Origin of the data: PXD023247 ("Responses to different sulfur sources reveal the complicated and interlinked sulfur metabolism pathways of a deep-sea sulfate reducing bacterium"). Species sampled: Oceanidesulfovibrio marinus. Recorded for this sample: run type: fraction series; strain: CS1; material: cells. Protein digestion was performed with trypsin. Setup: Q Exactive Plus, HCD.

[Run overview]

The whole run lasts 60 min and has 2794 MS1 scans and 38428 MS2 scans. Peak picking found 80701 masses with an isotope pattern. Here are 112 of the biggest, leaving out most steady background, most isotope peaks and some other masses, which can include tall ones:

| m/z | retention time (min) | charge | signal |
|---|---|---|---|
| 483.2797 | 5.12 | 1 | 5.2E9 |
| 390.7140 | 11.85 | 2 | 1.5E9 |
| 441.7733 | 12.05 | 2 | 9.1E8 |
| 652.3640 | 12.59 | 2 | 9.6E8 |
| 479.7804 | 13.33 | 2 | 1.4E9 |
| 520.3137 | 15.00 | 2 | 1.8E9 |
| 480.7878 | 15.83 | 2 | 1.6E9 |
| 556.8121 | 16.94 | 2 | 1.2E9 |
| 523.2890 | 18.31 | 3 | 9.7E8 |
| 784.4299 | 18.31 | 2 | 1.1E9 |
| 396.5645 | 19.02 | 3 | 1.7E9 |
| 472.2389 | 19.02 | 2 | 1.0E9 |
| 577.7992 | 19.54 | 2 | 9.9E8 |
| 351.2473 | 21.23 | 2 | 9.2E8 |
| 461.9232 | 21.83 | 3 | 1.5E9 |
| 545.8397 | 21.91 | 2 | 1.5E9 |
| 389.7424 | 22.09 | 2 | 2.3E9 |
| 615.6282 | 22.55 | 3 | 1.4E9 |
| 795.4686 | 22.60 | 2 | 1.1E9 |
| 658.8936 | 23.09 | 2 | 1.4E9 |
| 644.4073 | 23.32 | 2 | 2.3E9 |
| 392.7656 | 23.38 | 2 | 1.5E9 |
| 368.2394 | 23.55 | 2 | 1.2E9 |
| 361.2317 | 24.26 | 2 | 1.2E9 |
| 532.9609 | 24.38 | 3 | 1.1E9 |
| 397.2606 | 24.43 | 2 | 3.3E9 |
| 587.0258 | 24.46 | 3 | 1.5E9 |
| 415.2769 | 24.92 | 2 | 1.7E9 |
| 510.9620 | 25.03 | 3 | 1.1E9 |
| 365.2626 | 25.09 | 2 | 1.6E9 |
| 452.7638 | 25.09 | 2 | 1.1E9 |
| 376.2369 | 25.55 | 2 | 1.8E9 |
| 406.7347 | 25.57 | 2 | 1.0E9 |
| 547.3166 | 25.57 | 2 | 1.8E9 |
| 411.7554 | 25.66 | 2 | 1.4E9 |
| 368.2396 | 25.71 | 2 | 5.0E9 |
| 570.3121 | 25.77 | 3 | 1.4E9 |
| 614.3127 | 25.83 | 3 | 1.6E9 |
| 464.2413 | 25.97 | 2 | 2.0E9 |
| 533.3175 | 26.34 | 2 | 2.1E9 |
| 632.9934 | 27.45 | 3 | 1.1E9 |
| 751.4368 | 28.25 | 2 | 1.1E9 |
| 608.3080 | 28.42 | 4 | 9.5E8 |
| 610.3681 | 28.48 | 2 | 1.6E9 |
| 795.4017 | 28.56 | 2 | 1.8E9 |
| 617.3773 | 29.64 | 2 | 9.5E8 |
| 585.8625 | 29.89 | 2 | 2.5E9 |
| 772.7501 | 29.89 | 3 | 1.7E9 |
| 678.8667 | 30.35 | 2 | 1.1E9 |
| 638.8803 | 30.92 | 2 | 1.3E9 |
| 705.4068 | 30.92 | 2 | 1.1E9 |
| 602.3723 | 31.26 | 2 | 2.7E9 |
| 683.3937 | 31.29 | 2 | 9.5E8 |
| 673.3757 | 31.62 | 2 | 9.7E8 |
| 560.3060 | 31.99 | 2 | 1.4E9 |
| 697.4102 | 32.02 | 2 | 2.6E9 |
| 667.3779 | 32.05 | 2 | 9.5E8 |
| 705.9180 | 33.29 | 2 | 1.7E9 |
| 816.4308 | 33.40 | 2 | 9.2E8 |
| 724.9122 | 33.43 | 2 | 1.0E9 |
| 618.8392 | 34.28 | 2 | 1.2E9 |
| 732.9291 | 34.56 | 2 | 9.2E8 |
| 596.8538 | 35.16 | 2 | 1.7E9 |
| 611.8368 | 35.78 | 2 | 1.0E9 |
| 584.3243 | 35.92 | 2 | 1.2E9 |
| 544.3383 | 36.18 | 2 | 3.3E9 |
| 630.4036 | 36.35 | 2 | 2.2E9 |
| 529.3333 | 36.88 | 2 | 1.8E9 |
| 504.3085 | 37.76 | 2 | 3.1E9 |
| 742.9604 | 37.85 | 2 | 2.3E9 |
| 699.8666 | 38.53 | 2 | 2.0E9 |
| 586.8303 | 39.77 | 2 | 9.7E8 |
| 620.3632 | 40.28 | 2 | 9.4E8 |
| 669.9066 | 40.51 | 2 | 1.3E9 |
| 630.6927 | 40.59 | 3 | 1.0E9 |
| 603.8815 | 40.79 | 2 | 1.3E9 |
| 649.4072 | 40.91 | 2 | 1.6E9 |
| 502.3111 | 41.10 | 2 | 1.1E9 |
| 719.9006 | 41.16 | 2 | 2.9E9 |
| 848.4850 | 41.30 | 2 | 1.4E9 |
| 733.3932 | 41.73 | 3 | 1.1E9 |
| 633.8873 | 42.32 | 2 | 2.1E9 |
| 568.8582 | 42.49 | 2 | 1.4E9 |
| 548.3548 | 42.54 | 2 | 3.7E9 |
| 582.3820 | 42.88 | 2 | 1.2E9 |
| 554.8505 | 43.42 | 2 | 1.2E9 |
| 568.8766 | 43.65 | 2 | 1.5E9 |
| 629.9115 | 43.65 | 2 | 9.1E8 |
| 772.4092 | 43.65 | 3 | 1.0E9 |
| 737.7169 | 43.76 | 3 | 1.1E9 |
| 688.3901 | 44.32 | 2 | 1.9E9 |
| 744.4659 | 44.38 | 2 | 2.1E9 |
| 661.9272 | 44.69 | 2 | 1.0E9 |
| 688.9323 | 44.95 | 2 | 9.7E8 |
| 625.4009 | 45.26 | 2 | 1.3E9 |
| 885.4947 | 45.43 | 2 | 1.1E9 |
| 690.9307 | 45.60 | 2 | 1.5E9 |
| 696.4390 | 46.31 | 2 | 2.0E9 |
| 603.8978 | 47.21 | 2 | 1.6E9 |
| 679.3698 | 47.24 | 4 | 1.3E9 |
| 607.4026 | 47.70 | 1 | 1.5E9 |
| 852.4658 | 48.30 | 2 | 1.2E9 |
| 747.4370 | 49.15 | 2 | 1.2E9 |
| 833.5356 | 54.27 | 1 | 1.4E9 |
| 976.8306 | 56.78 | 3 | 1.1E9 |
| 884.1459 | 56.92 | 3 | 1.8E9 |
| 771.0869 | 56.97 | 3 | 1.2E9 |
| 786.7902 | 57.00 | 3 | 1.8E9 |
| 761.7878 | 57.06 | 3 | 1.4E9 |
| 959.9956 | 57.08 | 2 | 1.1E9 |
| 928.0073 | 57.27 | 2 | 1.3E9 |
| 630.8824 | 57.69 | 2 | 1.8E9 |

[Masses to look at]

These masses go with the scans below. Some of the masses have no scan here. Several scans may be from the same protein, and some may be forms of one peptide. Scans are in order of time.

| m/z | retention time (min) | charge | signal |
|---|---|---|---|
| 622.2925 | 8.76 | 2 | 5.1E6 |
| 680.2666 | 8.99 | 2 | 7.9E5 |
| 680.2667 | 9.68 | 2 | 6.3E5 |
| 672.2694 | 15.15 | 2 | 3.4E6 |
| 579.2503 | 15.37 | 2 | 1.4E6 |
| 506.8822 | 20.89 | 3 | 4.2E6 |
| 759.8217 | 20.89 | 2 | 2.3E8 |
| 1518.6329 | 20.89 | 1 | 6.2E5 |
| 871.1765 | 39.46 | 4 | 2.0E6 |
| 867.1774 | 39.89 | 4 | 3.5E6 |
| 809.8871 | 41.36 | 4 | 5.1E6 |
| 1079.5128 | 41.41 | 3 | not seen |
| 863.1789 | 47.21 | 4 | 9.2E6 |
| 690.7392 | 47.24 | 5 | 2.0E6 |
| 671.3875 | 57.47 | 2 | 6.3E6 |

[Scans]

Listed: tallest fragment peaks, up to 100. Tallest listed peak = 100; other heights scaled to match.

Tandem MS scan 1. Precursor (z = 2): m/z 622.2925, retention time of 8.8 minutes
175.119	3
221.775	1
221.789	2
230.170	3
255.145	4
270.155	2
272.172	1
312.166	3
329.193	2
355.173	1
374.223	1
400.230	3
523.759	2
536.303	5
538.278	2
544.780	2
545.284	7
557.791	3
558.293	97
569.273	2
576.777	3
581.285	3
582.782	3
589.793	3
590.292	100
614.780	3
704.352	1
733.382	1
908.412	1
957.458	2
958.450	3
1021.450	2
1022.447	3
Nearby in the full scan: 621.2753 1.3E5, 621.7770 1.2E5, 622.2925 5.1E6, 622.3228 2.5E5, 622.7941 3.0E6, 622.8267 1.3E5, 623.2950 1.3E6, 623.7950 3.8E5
Sequence: (+229.16)-GGGYGM(+15.99)M(+15.99)GPR, 90%
Source protein: Periplasmic heavy metal sensor (E8L03_14765, A0ABX6NHL0)
Fragment ions:
- 175.119: y1
- 230.170: tag ion
- 255.145: y2-NH3
- 272.172: y2
- 312.166: y3-NH3
- 329.193: y3
- 590.292: prec-CH4SO^2+
- 704.352: b6-CH4SO
- 908.412: b8-CH4SO

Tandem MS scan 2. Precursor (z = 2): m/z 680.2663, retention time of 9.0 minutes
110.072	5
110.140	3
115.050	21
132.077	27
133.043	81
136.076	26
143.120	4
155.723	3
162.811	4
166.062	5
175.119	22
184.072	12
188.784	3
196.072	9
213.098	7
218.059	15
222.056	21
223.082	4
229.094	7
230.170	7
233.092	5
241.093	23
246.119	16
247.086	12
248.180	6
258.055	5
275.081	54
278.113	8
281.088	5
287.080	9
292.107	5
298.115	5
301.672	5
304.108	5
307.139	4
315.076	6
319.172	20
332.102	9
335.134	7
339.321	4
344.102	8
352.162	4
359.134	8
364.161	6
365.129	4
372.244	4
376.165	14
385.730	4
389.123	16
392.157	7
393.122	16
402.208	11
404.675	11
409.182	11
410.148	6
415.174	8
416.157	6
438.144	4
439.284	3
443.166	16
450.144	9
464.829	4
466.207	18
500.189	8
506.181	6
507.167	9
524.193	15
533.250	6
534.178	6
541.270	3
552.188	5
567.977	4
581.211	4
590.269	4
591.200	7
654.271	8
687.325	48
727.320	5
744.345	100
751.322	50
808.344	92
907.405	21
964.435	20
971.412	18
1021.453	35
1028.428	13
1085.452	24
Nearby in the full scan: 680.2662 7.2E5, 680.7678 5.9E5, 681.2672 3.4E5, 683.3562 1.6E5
Sequence: GGC(+57.02)GGYGPGMM(+15.99)GSR, 95%
Source protein: Periplasmic heavy metal sensor (E8L03_14765, A0ABX6NHL0)
Fragment ions:
- 115.050: b2
- 133.043: Imm-C(cam)
- 136.076: Imm-Y
- 175.119: y1
- 247.086: a3
- 275.081: b3
- 278.113: GGY internal
- 304.108: a4
- 319.172: y3
- 332.102: b4
- 335.134: GGYG internal
- 376.165: y7^2+
- 389.123: b5
- 402.208: y4-CH4SO
- 404.675: y8^2+
- 438.144: C(+57.02)GGY internal
- 466.207: y4
- 524.193: a6
- 533.250: y5-CH4SO
- 534.178: b6-H2O
- 552.188: b6
- 590.269: y6-CH4SO
- 591.200: b7-H2O
- 654.271: y6
- 687.325: y7-CH4SO
- 744.345: y8-CH4SO
- 751.322: y7
- 808.344: y8
- 907.405: y9-CH4SO
- 964.435: y10-CH4SO
- 971.412: y9
- 1021.453: y11-CH4SO
- 1028.428: y10
- 1085.452: y11

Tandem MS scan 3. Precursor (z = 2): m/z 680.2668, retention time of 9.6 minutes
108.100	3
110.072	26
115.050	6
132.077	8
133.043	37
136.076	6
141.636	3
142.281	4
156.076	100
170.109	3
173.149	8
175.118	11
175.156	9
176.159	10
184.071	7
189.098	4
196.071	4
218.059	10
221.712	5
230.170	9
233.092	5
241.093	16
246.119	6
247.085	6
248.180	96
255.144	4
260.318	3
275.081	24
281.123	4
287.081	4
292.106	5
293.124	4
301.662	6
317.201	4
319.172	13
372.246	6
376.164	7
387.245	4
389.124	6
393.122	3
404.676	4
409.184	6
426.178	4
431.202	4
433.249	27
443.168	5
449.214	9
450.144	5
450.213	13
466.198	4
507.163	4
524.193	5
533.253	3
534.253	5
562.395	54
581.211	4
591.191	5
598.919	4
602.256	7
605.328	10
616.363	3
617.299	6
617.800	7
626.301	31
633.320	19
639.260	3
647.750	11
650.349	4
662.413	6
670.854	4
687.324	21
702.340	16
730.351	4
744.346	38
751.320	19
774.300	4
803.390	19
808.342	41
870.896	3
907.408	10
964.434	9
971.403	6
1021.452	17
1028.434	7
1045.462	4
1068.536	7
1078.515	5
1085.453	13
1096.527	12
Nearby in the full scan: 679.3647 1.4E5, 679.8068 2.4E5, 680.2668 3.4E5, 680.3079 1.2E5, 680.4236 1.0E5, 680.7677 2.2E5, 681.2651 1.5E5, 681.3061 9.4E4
Same precursor as scan 2. A modification may sit on another residue here, which would move the fragments between the two sites. Shared peaks include that scan's y3, y7, y7^2+, y8, y8^2+, y9, y10 and y11.
Sequence: GGC(+57.02)GGYGPGM(+15.99)MGSR, 80%; alternatively GGC(+57.02)GGYGP(+15.99)GMMGSR, 15%
These differ only in where the modification sits.
Source protein: Periplasmic heavy metal sensor (E8L03_14765, A0ABX6NHL0)
Fragment ions for the leading candidate:
- 115.050: b2
- 133.043: Imm-C(cam)
- 136.076: Imm-Y
- 175.118: y1
- 247.085: a3
- 275.081: b3
- 319.172: y3
- 376.164: y7^2+
- 389.124: b5
- 404.676: y8^2+
- 450.213: y4
- 533.253: y5-CH4SO
- 591.191: b7-H2O
- 687.324: y7-CH4SO
- 744.346: y8-CH4SO
- 751.320: y7
- 808.342: y8
- 907.408: y9-CH4SO
- 964.434: y10-CH4SO
- 971.403: y9
- 1021.452: y11-CH4SO
- 1028.434: y10
- 1085.453: y11

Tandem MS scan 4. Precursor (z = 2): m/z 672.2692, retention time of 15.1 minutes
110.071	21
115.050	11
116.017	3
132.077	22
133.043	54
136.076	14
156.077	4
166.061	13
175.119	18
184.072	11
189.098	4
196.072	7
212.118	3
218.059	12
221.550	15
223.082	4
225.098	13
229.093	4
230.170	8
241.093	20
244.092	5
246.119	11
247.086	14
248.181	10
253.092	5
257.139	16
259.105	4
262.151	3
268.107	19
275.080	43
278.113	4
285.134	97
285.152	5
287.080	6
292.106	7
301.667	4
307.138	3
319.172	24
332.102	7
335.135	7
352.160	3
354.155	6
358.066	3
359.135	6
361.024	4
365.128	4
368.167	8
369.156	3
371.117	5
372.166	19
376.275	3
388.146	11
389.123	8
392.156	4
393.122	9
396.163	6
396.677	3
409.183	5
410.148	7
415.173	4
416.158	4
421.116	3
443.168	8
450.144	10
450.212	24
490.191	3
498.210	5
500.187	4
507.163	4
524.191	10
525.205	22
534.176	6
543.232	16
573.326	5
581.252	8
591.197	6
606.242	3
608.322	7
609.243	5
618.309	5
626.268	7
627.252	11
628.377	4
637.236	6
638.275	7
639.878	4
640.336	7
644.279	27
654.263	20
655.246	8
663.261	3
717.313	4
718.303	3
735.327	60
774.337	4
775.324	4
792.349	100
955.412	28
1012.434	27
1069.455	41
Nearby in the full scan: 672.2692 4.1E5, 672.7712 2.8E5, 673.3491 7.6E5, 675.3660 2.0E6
Compared with scan 2, the neutral mass is about 15.99 Da lighter. Shared peaks include scan 2's b2, b3, b4, b5, y1 and y3. Moved by the same mass, divided by the ion's charge: scan 2's y4 to 450.212, y6 to 638.275, y7 to 735.327, y7^2+ to 368.167, y8 to 792.349.
Sequence: GGC(+57.02)GGYGPGMMGSR, 99%
Source protein: Periplasmic heavy metal sensor (E8L03_14765, A0ABX6NHL0)
Fragment ions:
- 115.050: b2
- 133.043: Imm-C(cam)
- 136.076: Imm-Y
- 175.119: y1
- 218.059: GC(+57.02) internal
- 247.086: a3
- 262.151: y2
- 275.080: b3
- 278.113: GGY internal
- 319.172: y3
- 332.102: b4
- 335.135: GGYG internal
- 368.167: y7^2+
- 371.117: b5-H2O
- 389.123: b5
- 396.677: y8^2+
- 450.212: y4
- 498.210: y10-NH3^2+
- 534.176: b6-H2O
- 581.252: y5
- 591.197: b7-H2O
- 606.242: y12-H2O^2+
- 638.275: y6
- 663.261: prec-H2O^2+
- 717.313: y7-H2O
- 718.303: y7-NH3
- 735.327: y7
- 774.337: y8-H2O
- 775.324: y8-NH3
- 792.349: y8
- 955.412: y9
- 1012.434: y10
- 1069.455: y11

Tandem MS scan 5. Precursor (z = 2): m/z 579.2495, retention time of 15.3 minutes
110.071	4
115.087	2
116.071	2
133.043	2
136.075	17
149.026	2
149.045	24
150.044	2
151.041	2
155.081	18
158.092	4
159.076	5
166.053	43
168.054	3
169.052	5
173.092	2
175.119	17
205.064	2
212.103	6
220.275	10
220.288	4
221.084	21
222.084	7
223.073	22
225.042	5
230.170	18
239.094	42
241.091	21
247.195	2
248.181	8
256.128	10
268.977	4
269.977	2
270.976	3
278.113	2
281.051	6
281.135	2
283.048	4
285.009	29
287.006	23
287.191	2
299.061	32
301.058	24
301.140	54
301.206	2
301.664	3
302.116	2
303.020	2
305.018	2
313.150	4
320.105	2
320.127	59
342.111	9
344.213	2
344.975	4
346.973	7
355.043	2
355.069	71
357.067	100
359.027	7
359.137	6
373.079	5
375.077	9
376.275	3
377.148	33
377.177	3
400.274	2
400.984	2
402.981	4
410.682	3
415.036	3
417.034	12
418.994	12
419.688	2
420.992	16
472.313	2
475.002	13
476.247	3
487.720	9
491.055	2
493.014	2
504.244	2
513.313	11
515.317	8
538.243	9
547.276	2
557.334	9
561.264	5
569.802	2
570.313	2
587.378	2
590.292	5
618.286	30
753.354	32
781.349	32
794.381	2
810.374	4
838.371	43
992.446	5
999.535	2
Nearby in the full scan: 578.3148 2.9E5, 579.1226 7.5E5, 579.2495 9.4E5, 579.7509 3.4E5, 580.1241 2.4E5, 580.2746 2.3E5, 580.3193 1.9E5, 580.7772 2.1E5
Sequence: (+229.16)-GGC(+57.02)GGYGPGM(+15.99), 99%
Source protein: Periplasmic heavy metal sensor (E8L03_14765, A0ABX6NHL0)
Fragment ions:
- 133.043: Imm-C(cam)
- 136.075: Imm-Y
- 159.076: y2-CH4SO
- 166.053: y1
- 205.064: y2-H2O
- 212.103: GPG internal
- 223.073: y2
- 230.170: tag ion
- 256.128: y3-CH4SO
- 278.113: GGY internal
- 287.191: b1
- 302.116: y3-H2O
- 313.150: y4-CH4SO
- 320.127: y3
- 344.213: b2
- 359.137: y4-H2O
- 377.148: y4
- 476.247: a3
- 504.244: b3
- 561.264: b4
- 590.292: a5
- 618.286: b5
- 753.354: a6
- 781.349: b6
- 810.374: a7
- 838.371: b7
- 992.446: b9

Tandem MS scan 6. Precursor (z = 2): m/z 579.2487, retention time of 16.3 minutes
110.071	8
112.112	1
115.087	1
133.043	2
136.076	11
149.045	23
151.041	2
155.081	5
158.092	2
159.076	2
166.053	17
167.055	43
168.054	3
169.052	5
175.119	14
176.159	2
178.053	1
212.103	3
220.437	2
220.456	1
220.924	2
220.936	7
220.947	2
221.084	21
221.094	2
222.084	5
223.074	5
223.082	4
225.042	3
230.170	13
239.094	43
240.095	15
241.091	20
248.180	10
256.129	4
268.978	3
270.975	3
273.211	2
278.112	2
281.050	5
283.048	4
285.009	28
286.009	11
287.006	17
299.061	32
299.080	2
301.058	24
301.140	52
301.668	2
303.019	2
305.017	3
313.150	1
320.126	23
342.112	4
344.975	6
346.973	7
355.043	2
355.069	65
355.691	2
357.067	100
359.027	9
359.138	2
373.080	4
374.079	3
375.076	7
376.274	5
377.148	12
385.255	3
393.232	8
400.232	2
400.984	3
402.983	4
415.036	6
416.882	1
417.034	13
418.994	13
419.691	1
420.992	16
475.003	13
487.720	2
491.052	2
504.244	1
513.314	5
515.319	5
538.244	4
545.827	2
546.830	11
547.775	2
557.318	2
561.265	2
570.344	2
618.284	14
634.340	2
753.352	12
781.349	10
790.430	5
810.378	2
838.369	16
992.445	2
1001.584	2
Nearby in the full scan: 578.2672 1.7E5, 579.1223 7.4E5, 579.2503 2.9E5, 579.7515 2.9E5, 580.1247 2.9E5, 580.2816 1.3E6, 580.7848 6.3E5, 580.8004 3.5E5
Same precursor as scan 5. The peaks in common include scan 5's b5, b6, b7, b9, y1, y2, y3 and y4.
Sequence: (+229.16)-GGC(+57.02)GGYGPGM(+15.99), 80%
Source protein: Periplasmic heavy metal sensor (E8L03_14765, A0ABX6NHL0), if the peptide is right
Fragment ions:
- 133.043: Imm-C(cam)
- 136.076: Imm-Y
- 159.076: y2-CH4SO
- 166.053: y1
- 223.074: y2
- 230.170: tag ion
- 256.129: y3-CH4SO
- 313.150: y4-CH4SO
- 320.126: y3
- 359.138: y4-H2O
- 377.148: y4
- 504.244: b3
- 561.265: b4
- 618.284: b5
- 753.352: a6
- 781.349: b6
- 810.378: a7
- 838.369: b7
- 992.445: b9

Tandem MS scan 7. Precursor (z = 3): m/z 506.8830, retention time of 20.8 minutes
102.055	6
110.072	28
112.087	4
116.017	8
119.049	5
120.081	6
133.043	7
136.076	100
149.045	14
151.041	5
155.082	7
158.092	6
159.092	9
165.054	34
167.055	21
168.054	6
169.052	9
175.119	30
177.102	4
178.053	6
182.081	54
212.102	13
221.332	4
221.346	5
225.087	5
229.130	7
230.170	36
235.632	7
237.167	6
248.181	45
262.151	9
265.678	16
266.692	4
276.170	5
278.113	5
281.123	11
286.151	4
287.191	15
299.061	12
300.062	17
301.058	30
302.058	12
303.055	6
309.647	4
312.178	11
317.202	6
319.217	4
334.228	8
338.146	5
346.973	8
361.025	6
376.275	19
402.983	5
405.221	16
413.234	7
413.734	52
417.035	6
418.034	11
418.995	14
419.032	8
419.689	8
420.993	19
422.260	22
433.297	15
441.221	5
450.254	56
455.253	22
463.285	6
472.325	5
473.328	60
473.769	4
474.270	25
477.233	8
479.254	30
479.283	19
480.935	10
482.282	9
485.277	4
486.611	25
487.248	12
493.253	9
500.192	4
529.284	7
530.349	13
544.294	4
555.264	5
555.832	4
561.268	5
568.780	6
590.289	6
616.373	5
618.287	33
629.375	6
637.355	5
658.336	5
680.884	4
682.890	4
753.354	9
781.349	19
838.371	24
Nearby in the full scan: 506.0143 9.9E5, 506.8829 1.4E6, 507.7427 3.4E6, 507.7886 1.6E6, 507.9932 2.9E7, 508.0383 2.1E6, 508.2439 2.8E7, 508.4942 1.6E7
Sequence: (+229.16)-GGC(+57.02)GGYGPGGC(+57.02)GAY, 90%
Source protein: Periplasmic heavy metal sensor (E8L03_14765, A0ABX6NHL0)
Fragment ions:
- 133.043: Imm-C(cam)
- 136.076: Imm-Y
- 182.081: y1
- 230.170: tag ion
- 287.191: b1
- 561.268: b4
- 590.289: a5
- 618.287: b5
- 753.354: a6
- 781.349: b6
- 838.371: b7

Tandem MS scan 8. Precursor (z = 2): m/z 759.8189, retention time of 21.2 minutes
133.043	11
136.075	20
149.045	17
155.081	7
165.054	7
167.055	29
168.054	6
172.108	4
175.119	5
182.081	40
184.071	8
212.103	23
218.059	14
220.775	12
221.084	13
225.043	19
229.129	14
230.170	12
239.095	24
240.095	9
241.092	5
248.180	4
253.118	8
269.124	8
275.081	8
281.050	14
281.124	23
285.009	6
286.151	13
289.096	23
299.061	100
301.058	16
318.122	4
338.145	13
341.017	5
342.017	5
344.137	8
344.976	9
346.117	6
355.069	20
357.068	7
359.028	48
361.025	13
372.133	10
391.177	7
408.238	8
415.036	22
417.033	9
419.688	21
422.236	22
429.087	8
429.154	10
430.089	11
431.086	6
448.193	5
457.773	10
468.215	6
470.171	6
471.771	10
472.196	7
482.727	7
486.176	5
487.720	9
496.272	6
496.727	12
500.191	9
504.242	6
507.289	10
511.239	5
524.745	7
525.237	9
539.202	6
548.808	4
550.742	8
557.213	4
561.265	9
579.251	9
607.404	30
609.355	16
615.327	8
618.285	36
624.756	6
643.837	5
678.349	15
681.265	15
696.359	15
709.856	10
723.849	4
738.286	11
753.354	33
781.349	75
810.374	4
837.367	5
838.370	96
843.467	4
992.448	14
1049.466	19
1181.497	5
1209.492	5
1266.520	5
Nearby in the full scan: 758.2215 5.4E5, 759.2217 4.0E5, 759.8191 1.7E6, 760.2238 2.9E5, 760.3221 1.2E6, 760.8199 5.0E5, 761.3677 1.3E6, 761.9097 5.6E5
The same neutral mass as scan 7, in a different charge state and at about the same time. Recurring here: scan 7's b4, b5, b6, b7 and y1.
Sequence: (+229.16)-GGC(+57.02)GGYGPGGC(+57.02)GAY, 99%
Source protein: Periplasmic heavy metal sensor (E8L03_14765, A0ABX6NHL0)
Fragment ions:
- 133.043: Imm-C(cam)
- 136.075: Imm-Y
- 182.081: y1
- 212.103: GPG internal
- 230.170: tag ion
- 253.118: y2
- 269.124: GPGG internal
- 275.081: GC(+57.02)G internal
- 289.096: C(+57.02)GA internal
- 346.117: GC(+57.02)GA internal
- 372.133: PGGC(+57.02) internal
- 429.154: PGGC(+57.02)G internal
- 470.171: y4
- 500.191: PGGC(+57.02)GA internal
- 504.242: b3
- 561.265: b4
- 618.285: b5
- 681.265: y7
- 738.286: y8
- 753.354: a6
- 781.349: b6
- 810.374: a7
- 838.370: b7
- 992.448: b9
- 1049.466: b10
- 1181.497: a11
- 1209.492: b11
- 1266.520: b12

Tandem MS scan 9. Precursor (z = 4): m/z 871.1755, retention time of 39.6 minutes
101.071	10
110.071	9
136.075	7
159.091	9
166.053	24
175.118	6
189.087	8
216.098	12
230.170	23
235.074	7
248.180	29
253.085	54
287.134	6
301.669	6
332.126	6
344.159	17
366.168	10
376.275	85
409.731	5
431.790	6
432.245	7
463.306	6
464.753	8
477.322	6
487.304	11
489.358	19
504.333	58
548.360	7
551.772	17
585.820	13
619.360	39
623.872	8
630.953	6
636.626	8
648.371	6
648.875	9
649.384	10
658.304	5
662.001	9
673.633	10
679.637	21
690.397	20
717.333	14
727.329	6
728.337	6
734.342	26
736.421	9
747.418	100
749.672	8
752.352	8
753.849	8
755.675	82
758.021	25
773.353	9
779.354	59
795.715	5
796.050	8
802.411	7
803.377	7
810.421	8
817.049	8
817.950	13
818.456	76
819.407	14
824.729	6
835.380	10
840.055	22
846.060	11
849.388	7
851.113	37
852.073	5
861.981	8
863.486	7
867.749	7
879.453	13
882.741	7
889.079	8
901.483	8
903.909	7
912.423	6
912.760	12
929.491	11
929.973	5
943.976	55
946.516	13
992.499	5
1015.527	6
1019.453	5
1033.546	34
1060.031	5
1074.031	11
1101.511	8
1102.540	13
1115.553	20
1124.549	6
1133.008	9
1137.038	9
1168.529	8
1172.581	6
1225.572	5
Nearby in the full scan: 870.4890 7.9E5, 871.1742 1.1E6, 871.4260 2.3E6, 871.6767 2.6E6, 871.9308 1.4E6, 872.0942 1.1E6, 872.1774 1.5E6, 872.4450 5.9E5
Sequence: (+229.16)-M(+15.99)EPLRDDM(+15.99)WAYHTELDALSQAGADQK(+229.16), 99%
Source protein: Periplasmic heavy metal sensor (E8L03_14765, A0ABX6NHL0)
Fragment ions:
- 101.071: Imm-Q
- 110.071: Imm-H
- 136.075: Imm-Y
- 159.091: Imm-W
- 216.098: SQ internal
- 230.170: tag ion
- 287.134: SQA internal
- 301.669: y3-NH3^2+
- 344.159: SQAG internal
- 376.275: y1
- 409.731: y6^2+
- 464.753: y7-H2O^2+
- 487.304: y2-NH3
- 504.333: y2
- 551.772: b7^2+
- 619.360: y3
- 636.626: b13^3+
- 679.637: b14^3+
- 690.397: y4
- 717.333: b15^3+
- 747.418: y5
- 753.849: b10^2+
- 755.675: b16^3+
- 779.354: b17^3+
- 817.049: b18^3+
- 818.456: y6
- 835.380: b11^2+
- 846.060: b19^3+
- 903.909: b12^2+
- 912.423: b21^3+
- 912.760: b21^3+ isotope
- 929.491: y7-NH3
- 946.516: y7
- 1015.527: y8-H2O
- 1033.546: y8
- 1102.540: b7
- 1133.008: b16^2+
- 1168.529: b17^2+

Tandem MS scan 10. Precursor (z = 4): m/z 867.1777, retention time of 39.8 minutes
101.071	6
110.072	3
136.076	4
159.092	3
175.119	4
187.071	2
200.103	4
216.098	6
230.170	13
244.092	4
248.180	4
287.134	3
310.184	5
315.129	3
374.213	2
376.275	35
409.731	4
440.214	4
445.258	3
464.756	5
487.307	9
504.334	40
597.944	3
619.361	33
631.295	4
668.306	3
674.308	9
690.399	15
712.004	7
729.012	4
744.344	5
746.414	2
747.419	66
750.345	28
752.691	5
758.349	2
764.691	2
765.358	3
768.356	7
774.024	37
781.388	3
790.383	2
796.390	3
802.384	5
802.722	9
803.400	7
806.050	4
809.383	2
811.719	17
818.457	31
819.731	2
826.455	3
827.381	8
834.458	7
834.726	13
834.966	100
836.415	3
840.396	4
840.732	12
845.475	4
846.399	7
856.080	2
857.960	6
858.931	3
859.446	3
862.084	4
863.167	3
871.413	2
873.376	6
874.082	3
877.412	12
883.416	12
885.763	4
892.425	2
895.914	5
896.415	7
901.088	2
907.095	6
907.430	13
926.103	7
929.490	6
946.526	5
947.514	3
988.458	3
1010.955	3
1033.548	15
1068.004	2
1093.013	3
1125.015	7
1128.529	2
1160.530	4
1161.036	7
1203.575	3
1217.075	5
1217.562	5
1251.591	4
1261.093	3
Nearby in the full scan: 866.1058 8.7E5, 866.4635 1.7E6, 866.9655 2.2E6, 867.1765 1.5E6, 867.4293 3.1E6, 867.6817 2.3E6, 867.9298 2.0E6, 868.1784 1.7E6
Compared with scan 9, this peptide measures about 15.99 Da lighter. The peaks in common include that scan's y1, y2, y3, y4, y5, y6, y6^2+ and y8. Shifted by that mass, divided by the ion's charge: scan 9's b11^2+ to 827.381, b12^2+ to 895.914, b13^3+ to 631.295, b14^3+ to 674.308, b15^3+ to 712.004.
Sequence: (+229.16)-M(+15.99)EPLRDDMWAYHTELDALSQAGADQK(+229.16), 55%; alternatively (+229.16)-MEPLRDDM(+15.99)WAYHTELDALSQAGADQK(+229.16), 40%
These differ only in where the modification sits.
Source protein: Periplasmic heavy metal sensor (E8L03_14765, A0ABX6NHL0)
Fragment ions for the leading candidate:
- 101.071: Imm-Q
- 110.072: Imm-H
- 136.076: Imm-Y
- 159.092: Imm-W
- 187.071: DA internal
- 200.103: QA internal
- 216.098: SQ internal
- 230.170: tag ion
- 244.092: DQ internal
- 287.134: SQA internal
- 310.184: y3^2+
- 315.129: ADQ internal
- 374.213: y5^2+
- 376.275: y1
- 409.731: y6^2+
- 464.756: y7-H2O^2+
- 487.307: y2-NH3
- 504.334: y2
- 619.361: y3
- 631.295: b13^3+
- 674.308: b14^3+
- 690.399: y4
- 712.004: b15^3+
- 747.419: y5
- 750.345: b16^3+
- 774.024: b17^3+
- 811.719: b18^3+
- 818.457: y6
- 827.381: b11^2+
- 840.732: b19^3+
- 883.416: b20^3+
- 895.914: b12^2+
- 896.415: b12^2+ isotope
- 907.095: b21^3+
- 907.430: b21^3+ isotope
- 926.103: b22^3+
- 929.490: y7-NH3
- 1010.955: b14^2+
- 1033.548: y8
- 1125.015: b16^2+
- 1160.530: b17^2+
- 1161.036: b17^2+ isotope
- 1217.075: b18^2+
- 1251.591: b19-H2O^2+

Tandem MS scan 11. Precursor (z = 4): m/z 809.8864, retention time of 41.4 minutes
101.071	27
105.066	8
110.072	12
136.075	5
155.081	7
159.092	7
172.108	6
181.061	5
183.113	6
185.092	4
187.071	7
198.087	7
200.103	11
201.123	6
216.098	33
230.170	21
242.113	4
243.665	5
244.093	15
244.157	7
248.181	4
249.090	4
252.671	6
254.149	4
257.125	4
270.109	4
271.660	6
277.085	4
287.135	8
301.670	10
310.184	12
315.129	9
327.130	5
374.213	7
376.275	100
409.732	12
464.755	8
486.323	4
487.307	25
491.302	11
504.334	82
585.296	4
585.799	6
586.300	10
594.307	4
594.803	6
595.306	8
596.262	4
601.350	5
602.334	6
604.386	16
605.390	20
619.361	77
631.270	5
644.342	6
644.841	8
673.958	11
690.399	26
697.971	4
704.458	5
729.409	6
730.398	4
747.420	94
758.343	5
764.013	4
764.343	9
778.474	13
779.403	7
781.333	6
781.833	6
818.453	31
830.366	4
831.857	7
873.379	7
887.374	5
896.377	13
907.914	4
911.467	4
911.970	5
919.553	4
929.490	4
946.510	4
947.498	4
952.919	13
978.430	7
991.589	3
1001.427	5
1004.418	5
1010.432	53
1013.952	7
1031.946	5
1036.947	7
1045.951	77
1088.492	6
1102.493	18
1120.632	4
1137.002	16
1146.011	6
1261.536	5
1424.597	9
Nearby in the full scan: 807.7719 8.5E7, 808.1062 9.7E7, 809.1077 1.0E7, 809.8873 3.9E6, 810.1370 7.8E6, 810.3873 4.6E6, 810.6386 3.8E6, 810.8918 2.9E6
Against scan 9, this peptide measures about 245.16 Da lighter. Recurring here: that scan's y1, y2, y3, y4, y5, y6, y6^2+ and y7. Shifted by that mass, divided by the ion's charge: that scan's b10^2+ to 631.270, b12^2+ to 781.333, b16^2+ to 1010.432, b16^3+ to 673.958, b17^2+ to 1045.951.
Sequence: M(+15.99)EPLRDDMWAYHTELDALSQAGADQK(+229.16), 99%
Source protein: Periplasmic heavy metal sensor (E8L03_14765, A0ABX6NHL0)
Fragment ions:
- 101.071: Imm-Q
- 110.072: Imm-H
- 136.075: Imm-Y
- 159.092: Imm-W
- 172.108: QA-CO internal
- 183.113: LS-H2O internal
- 187.071: DA internal
- 198.087: SQ-H2O internal
- 200.103: QA internal
- 201.123: LS internal
- 216.098: SQ internal
- 230.170: tag ion
- 244.093: DQ internal
- 244.157: y2-NH3^2+
- 249.090: a2
- 252.671: y2^2+
- 257.125: QAG internal
- 277.085: b2
- 287.135: SQA internal
- 301.670: y3-NH3^2+
- 310.184: y3^2+
- 315.129: ADQ internal
- 374.213: y5^2+
- 376.275: y1
- 409.732: y6^2+
- 464.755: y7-H2O^2+
- 486.323: y2-H2O
- 487.307: y2-NH3
- 504.334: y2
- 601.350: y3-H2O
- 602.334: y3-NH3
- 619.361: y3
- 631.270: b10^2+
- 673.958: b16^3+
- 690.399: y4
- 729.409: y5-H2O
- 730.398: y5-NH3
- 747.420: y5
- 758.343: b6
- 764.343: b19^3+
- 779.403: y13-NH3^2+
- 781.333: b12^2+
- 781.833: b12^2+ isotope
- 818.453: y6
- 831.857: b13^2+
- 873.379: b7
- 887.374: b14-H2O^2+
- 896.377: b14^2+
- 929.490: y7-NH3
- 946.510: y7
- 952.919: b15^2+
- 1001.427: b16-H2O^2+
- 1004.418: b8
- 1010.432: b16^2+
- 1036.947: b17-H2O^2+
- 1045.951: b17^2+
- 1102.493: b18^2+
- 1137.002: b19-H2O^2+
- 1146.011: b19^2+
- 1261.536: b10
- 1424.597: b11

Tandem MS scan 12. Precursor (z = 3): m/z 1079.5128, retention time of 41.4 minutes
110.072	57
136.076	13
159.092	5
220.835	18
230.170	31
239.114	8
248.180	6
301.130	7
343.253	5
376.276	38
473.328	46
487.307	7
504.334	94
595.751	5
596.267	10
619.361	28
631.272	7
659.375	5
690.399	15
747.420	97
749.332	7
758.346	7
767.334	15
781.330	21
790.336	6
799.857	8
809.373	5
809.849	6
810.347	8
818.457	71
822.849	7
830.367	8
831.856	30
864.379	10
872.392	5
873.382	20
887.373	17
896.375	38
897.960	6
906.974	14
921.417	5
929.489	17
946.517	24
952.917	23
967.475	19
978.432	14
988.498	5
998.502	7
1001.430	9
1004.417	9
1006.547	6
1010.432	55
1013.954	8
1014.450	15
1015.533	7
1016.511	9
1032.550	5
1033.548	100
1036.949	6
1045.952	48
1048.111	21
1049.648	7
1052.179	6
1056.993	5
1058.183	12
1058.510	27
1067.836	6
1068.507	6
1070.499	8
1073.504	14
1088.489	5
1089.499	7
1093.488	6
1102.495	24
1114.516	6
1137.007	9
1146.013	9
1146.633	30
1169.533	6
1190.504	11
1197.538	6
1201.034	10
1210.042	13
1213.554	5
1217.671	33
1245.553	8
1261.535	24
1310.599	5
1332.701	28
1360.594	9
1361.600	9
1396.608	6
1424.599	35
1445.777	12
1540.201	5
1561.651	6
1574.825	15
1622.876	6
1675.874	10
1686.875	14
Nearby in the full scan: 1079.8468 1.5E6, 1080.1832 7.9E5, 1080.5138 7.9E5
Same neutral mass as scan 11, in a different charge state and at about the same time. The peaks in common include that scan's b19^2+, y1, y2, y3, y4, y5, y6 and y7.
Sequence: M(+15.99)EPLRDDMWAYHTELDALSQAGADQK(+229.16), 95%
Source protein: Periplasmic heavy metal sensor (E8L03_14765, A0ABX6NHL0)
Fragment ions:
- 110.072: Imm-H
- 136.076: Imm-Y
- 159.092: Imm-W
- 230.170: tag ion
- 239.114: HT internal
- 301.130: YH internal
- 376.276: y1
- 487.307: y2-NH3
- 504.334: y2
- 595.751: b9^2+
- 619.361: y3
- 631.272: b10^2+
- 690.399: y4
- 747.420: y5
- 758.346: b6
- 781.330: b12^2+
- 818.457: y6
- 822.849: b13-H2O^2+
- 831.856: b13^2+
- 873.382: b7
- 887.373: b14-H2O^2+
- 896.375: b14^2+
- 897.960: y15-H2O^2+
- 906.974: y15^2+
- 929.489: y7-NH3
- 946.517: y7
- 952.917: b15^2+
- 988.498: y16^2+
- 1001.430: b16-H2O^2+
- 1004.417: b8
- 1010.432: b16^2+
- 1015.533: y8-H2O
- 1033.548: y8
- 1036.949: b17-H2O^2+
- 1045.952: b17^2+
- 1058.183: prec-CH4SO^3+
- 1058.510: prec-CH4SO^3+ isotope
- 1073.504: prec-H2O^3+
- 1093.488: b18-H2O^2+
- 1102.495: b18^2+
- 1137.007: b19-H2O^2+
- 1146.013: b19^2+
- 1146.633: y9
- 1190.504: b9
- 1197.538: b10-CH4SO
- 1201.034: b20-H2O^2+
- 1210.042: b20^2+
- 1217.671: y10
- 1245.553: b21^2+
- 1261.535: b10
- 1332.701: y11
- 1360.594: b11-CH4SO
- 1361.600: b11-CH4SO isotope
- 1396.608: a11
- 1424.599: b11
- 1445.777: y12
- 1561.651: b12
- 1574.825: y13
- 1675.874: y14

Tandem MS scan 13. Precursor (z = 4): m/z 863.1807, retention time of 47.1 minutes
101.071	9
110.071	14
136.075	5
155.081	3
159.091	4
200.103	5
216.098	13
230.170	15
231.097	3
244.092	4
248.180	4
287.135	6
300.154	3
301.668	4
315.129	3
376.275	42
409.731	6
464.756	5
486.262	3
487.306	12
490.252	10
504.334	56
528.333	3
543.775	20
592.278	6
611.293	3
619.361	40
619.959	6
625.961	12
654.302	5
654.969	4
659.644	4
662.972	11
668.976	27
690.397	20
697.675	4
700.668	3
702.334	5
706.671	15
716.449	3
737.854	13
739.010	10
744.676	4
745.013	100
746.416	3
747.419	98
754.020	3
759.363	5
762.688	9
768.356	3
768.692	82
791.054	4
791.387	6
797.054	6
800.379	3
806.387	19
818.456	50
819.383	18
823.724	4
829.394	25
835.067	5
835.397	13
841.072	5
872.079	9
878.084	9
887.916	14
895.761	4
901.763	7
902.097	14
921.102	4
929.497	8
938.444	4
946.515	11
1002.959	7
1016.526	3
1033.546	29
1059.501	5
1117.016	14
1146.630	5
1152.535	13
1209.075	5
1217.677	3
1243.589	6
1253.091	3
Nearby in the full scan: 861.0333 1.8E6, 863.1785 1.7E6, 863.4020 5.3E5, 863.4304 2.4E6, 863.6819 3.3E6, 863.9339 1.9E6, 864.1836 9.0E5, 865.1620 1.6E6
Against scan 9, the neutral mass is about 31.98 Da lighter. The peaks in common include scan 9's y2, y3, y4, y5, y6, y6^2+, y7 and y8. Shifted by that mass, divided by the ion's charge: that scan's b10^2+ to 737.854, b11^2+ to 819.383, b12^2+ to 887.916, b13^3+ to 625.961, b14^3+ to 668.976.
Sequence: (+229.16)-MEPLRDDMWAYHTELDALSQAGADQK(+229.16), 99%
Source protein: Periplasmic heavy metal sensor (E8L03_14765, A0ABX6NHL0)
Fragment ions:
- 101.071: Imm-Q
- 110.071: Imm-H
- 136.075: Imm-Y
- 159.091: Imm-W
- 200.103: QA internal
- 216.098: SQ internal
- 230.170: tag ion
- 231.097: TE internal
- 244.092: DQ internal
- 287.135: SQA internal
- 300.154: LDA internal
- 301.668: y3-NH3^2+
- 315.129: ADQ internal
- 376.275: y1
- 409.731: y6^2+
- 464.756: y7-H2O^2+
- 486.262: b6^2+
- 487.306: y2-NH3
- 490.252: b2
- 504.334: y2
- 543.775: b7^2+
- 592.278: b12^3+
- 619.361: y3
- 625.961: b13^3+
- 668.976: b14^3+
- 690.397: y4
- 702.334: b9^2+
- 706.671: b15^3+
- 737.854: b10^2+
- 745.013: b16^3+
- 747.419: y5
- 768.692: b17^3+
- 806.387: b18^3+
- 818.456: y6
- 819.383: b11^2+
- 835.397: b19^3+
- 878.084: b20^3+
- 887.916: b12^2+
- 901.763: b21^3+
- 902.097: b21^3+ isotope
- 938.444: b13^2+
- 946.515: y7
- 1002.959: b14^2+
- 1016.526: y8-NH3
- 1033.546: y8
- 1059.501: b15^2+
- 1117.016: b16^2+
- 1146.630: y9
- 1152.535: b17^2+
- 1209.075: b18^2+
- 1217.677: y10
- 1243.589: b19-H2O^2+

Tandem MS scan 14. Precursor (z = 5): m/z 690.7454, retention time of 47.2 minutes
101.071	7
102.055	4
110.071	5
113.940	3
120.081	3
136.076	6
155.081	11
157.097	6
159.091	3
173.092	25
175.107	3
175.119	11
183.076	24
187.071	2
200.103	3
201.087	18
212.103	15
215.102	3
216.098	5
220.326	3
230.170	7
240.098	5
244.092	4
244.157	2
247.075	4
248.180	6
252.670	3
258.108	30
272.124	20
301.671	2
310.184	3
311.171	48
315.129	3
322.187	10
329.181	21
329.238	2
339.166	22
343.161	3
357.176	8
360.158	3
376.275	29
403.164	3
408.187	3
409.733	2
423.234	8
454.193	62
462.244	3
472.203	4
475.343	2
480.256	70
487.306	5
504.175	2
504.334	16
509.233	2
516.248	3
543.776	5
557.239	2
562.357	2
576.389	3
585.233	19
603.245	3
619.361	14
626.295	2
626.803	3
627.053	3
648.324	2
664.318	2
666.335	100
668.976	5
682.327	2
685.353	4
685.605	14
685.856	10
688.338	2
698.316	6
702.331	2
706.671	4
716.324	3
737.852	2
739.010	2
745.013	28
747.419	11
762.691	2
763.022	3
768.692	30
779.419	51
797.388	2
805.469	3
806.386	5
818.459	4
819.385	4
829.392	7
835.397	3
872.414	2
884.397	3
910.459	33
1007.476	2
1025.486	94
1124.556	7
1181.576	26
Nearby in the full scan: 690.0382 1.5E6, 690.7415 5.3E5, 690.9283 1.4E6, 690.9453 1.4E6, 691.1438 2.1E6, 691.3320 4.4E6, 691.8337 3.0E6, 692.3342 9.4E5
Same neutral mass as scan 13, in a different charge state and at about the same time. The peaks in common include scan 13's b18^3+, b19^3+, y1, y2, y3, y5, y6 and y6^2+.
Sequence: (+229.16)-MEPLRDDMWAYHTELDALSQAGADQK(+229.16), 99%
Source protein: Periplasmic heavy metal sensor (E8L03_14765, A0ABX6NHL0)
Fragment ions:
- 101.071: Imm-Q
- 102.055: Imm-E
- 110.071: Imm-H
- 136.076: Imm-Y
- 159.091: Imm-W
- 200.103: AGA internal
- 230.170: tag ion
- 244.092: GAD internal
- 244.157: y2-NH3^2+
- 252.670: y2^2+
- 301.671: y3-NH3^2+
- 310.184: y3^2+
- 311.171: LSQ-H2O internal
- 315.129: ADQ internal
- 329.181: LSQ internal
- 376.275: y1
- 409.733: y6^2+
- 487.306: y2-NH3
- 504.334: y2
- 543.776: b7^2+
- 619.361: y3
- 668.976: b14^3+
- 702.331: b9^2+
- 706.671: b15^3+
- 737.852: b10^2+
- 745.013: b16^3+
- 747.419: y5
- 768.692: b17^3+
- 806.386: b18^3+
- 818.459: y6
- 819.385: b11^2+
- 835.397: b19^3+

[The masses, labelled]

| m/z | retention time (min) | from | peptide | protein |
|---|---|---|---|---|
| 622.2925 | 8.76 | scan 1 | (+229.16)-GGGYGM(+15.99)M(+15.99)GPR | Periplasmic heavy metal sensor (A0ABX6NHL0) |
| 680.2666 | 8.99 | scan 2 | GGC(+57.02)GGYGPGMM(+15.99)GSR | Periplasmic heavy metal sensor (A0ABX6NHL0) |
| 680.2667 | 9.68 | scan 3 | GGC(+57.02)GGYGPGM(+15.99)MGSR (site uncertain) | Periplasmic heavy metal sensor (A0ABX6NHL0) |
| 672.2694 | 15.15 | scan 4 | GGC(+57.02)GGYGPGMMGSR | Periplasmic heavy metal sensor (A0ABX6NHL0) |
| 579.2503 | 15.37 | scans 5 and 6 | (+229.16)-GGC(+57.02)GGYGPGM(+15.99) | Periplasmic heavy metal sensor (A0ABX6NHL0) |
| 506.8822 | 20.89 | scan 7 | (+229.16)-GGC(+57.02)GGYGPGGC(+57.02)GAY | Periplasmic heavy metal sensor (A0ABX6NHL0) |
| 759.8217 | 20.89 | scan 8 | (+229.16)-GGC(+57.02)GGYGPGGC(+57.02)GAY | Periplasmic heavy metal sensor (A0ABX6NHL0) |
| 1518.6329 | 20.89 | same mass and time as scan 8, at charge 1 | (+229.16)-GGC(+57.02)GGYGPGGC(+57.02)GAY | Periplasmic heavy metal sensor (A0ABX6NHL0) |
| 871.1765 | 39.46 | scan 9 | (+229.16)-M(+15.99)EPLRDDM(+15.99)WAYHTELDALSQAGADQK(+229.16) | Periplasmic heavy metal sensor (A0ABX6NHL0) |
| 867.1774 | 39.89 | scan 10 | (+229.16)-M(+15.99)EPLRDDMWAYHTELDALSQAGADQK(+229.16) (site uncertain) | Periplasmic heavy metal sensor (A0ABX6NHL0) |
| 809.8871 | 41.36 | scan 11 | M(+15.99)EPLRDDMWAYHTELDALSQAGADQK(+229.16) | Periplasmic heavy metal sensor (A0ABX6NHL0) |
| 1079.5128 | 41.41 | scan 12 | M(+15.99)EPLRDDMWAYHTELDALSQAGADQK(+229.16) | Periplasmic heavy metal sensor (A0ABX6NHL0) |
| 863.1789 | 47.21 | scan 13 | (+229.16)-MEPLRDDMWAYHTELDALSQAGADQK(+229.16) | Periplasmic heavy metal sensor (A0ABX6NHL0) |
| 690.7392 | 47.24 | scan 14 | (+229.16)-MEPLRDDMWAYHTELDALSQAGADQK(+229.16) | Periplasmic heavy metal sensor (A0ABX6NHL0) |
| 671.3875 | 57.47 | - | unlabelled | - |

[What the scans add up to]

- Scans 1, 2, 3, 4, 5, 7, 8, 9, 10, 11, 12, 13 and 14: 5 peptides of Periplasmic heavy metal sensor (E8L03_14765, A0ABX6NHL0). These scans cover residues 67-92, 146-159 and 172-195 of its 195 residues. Scan 6 may belong here too.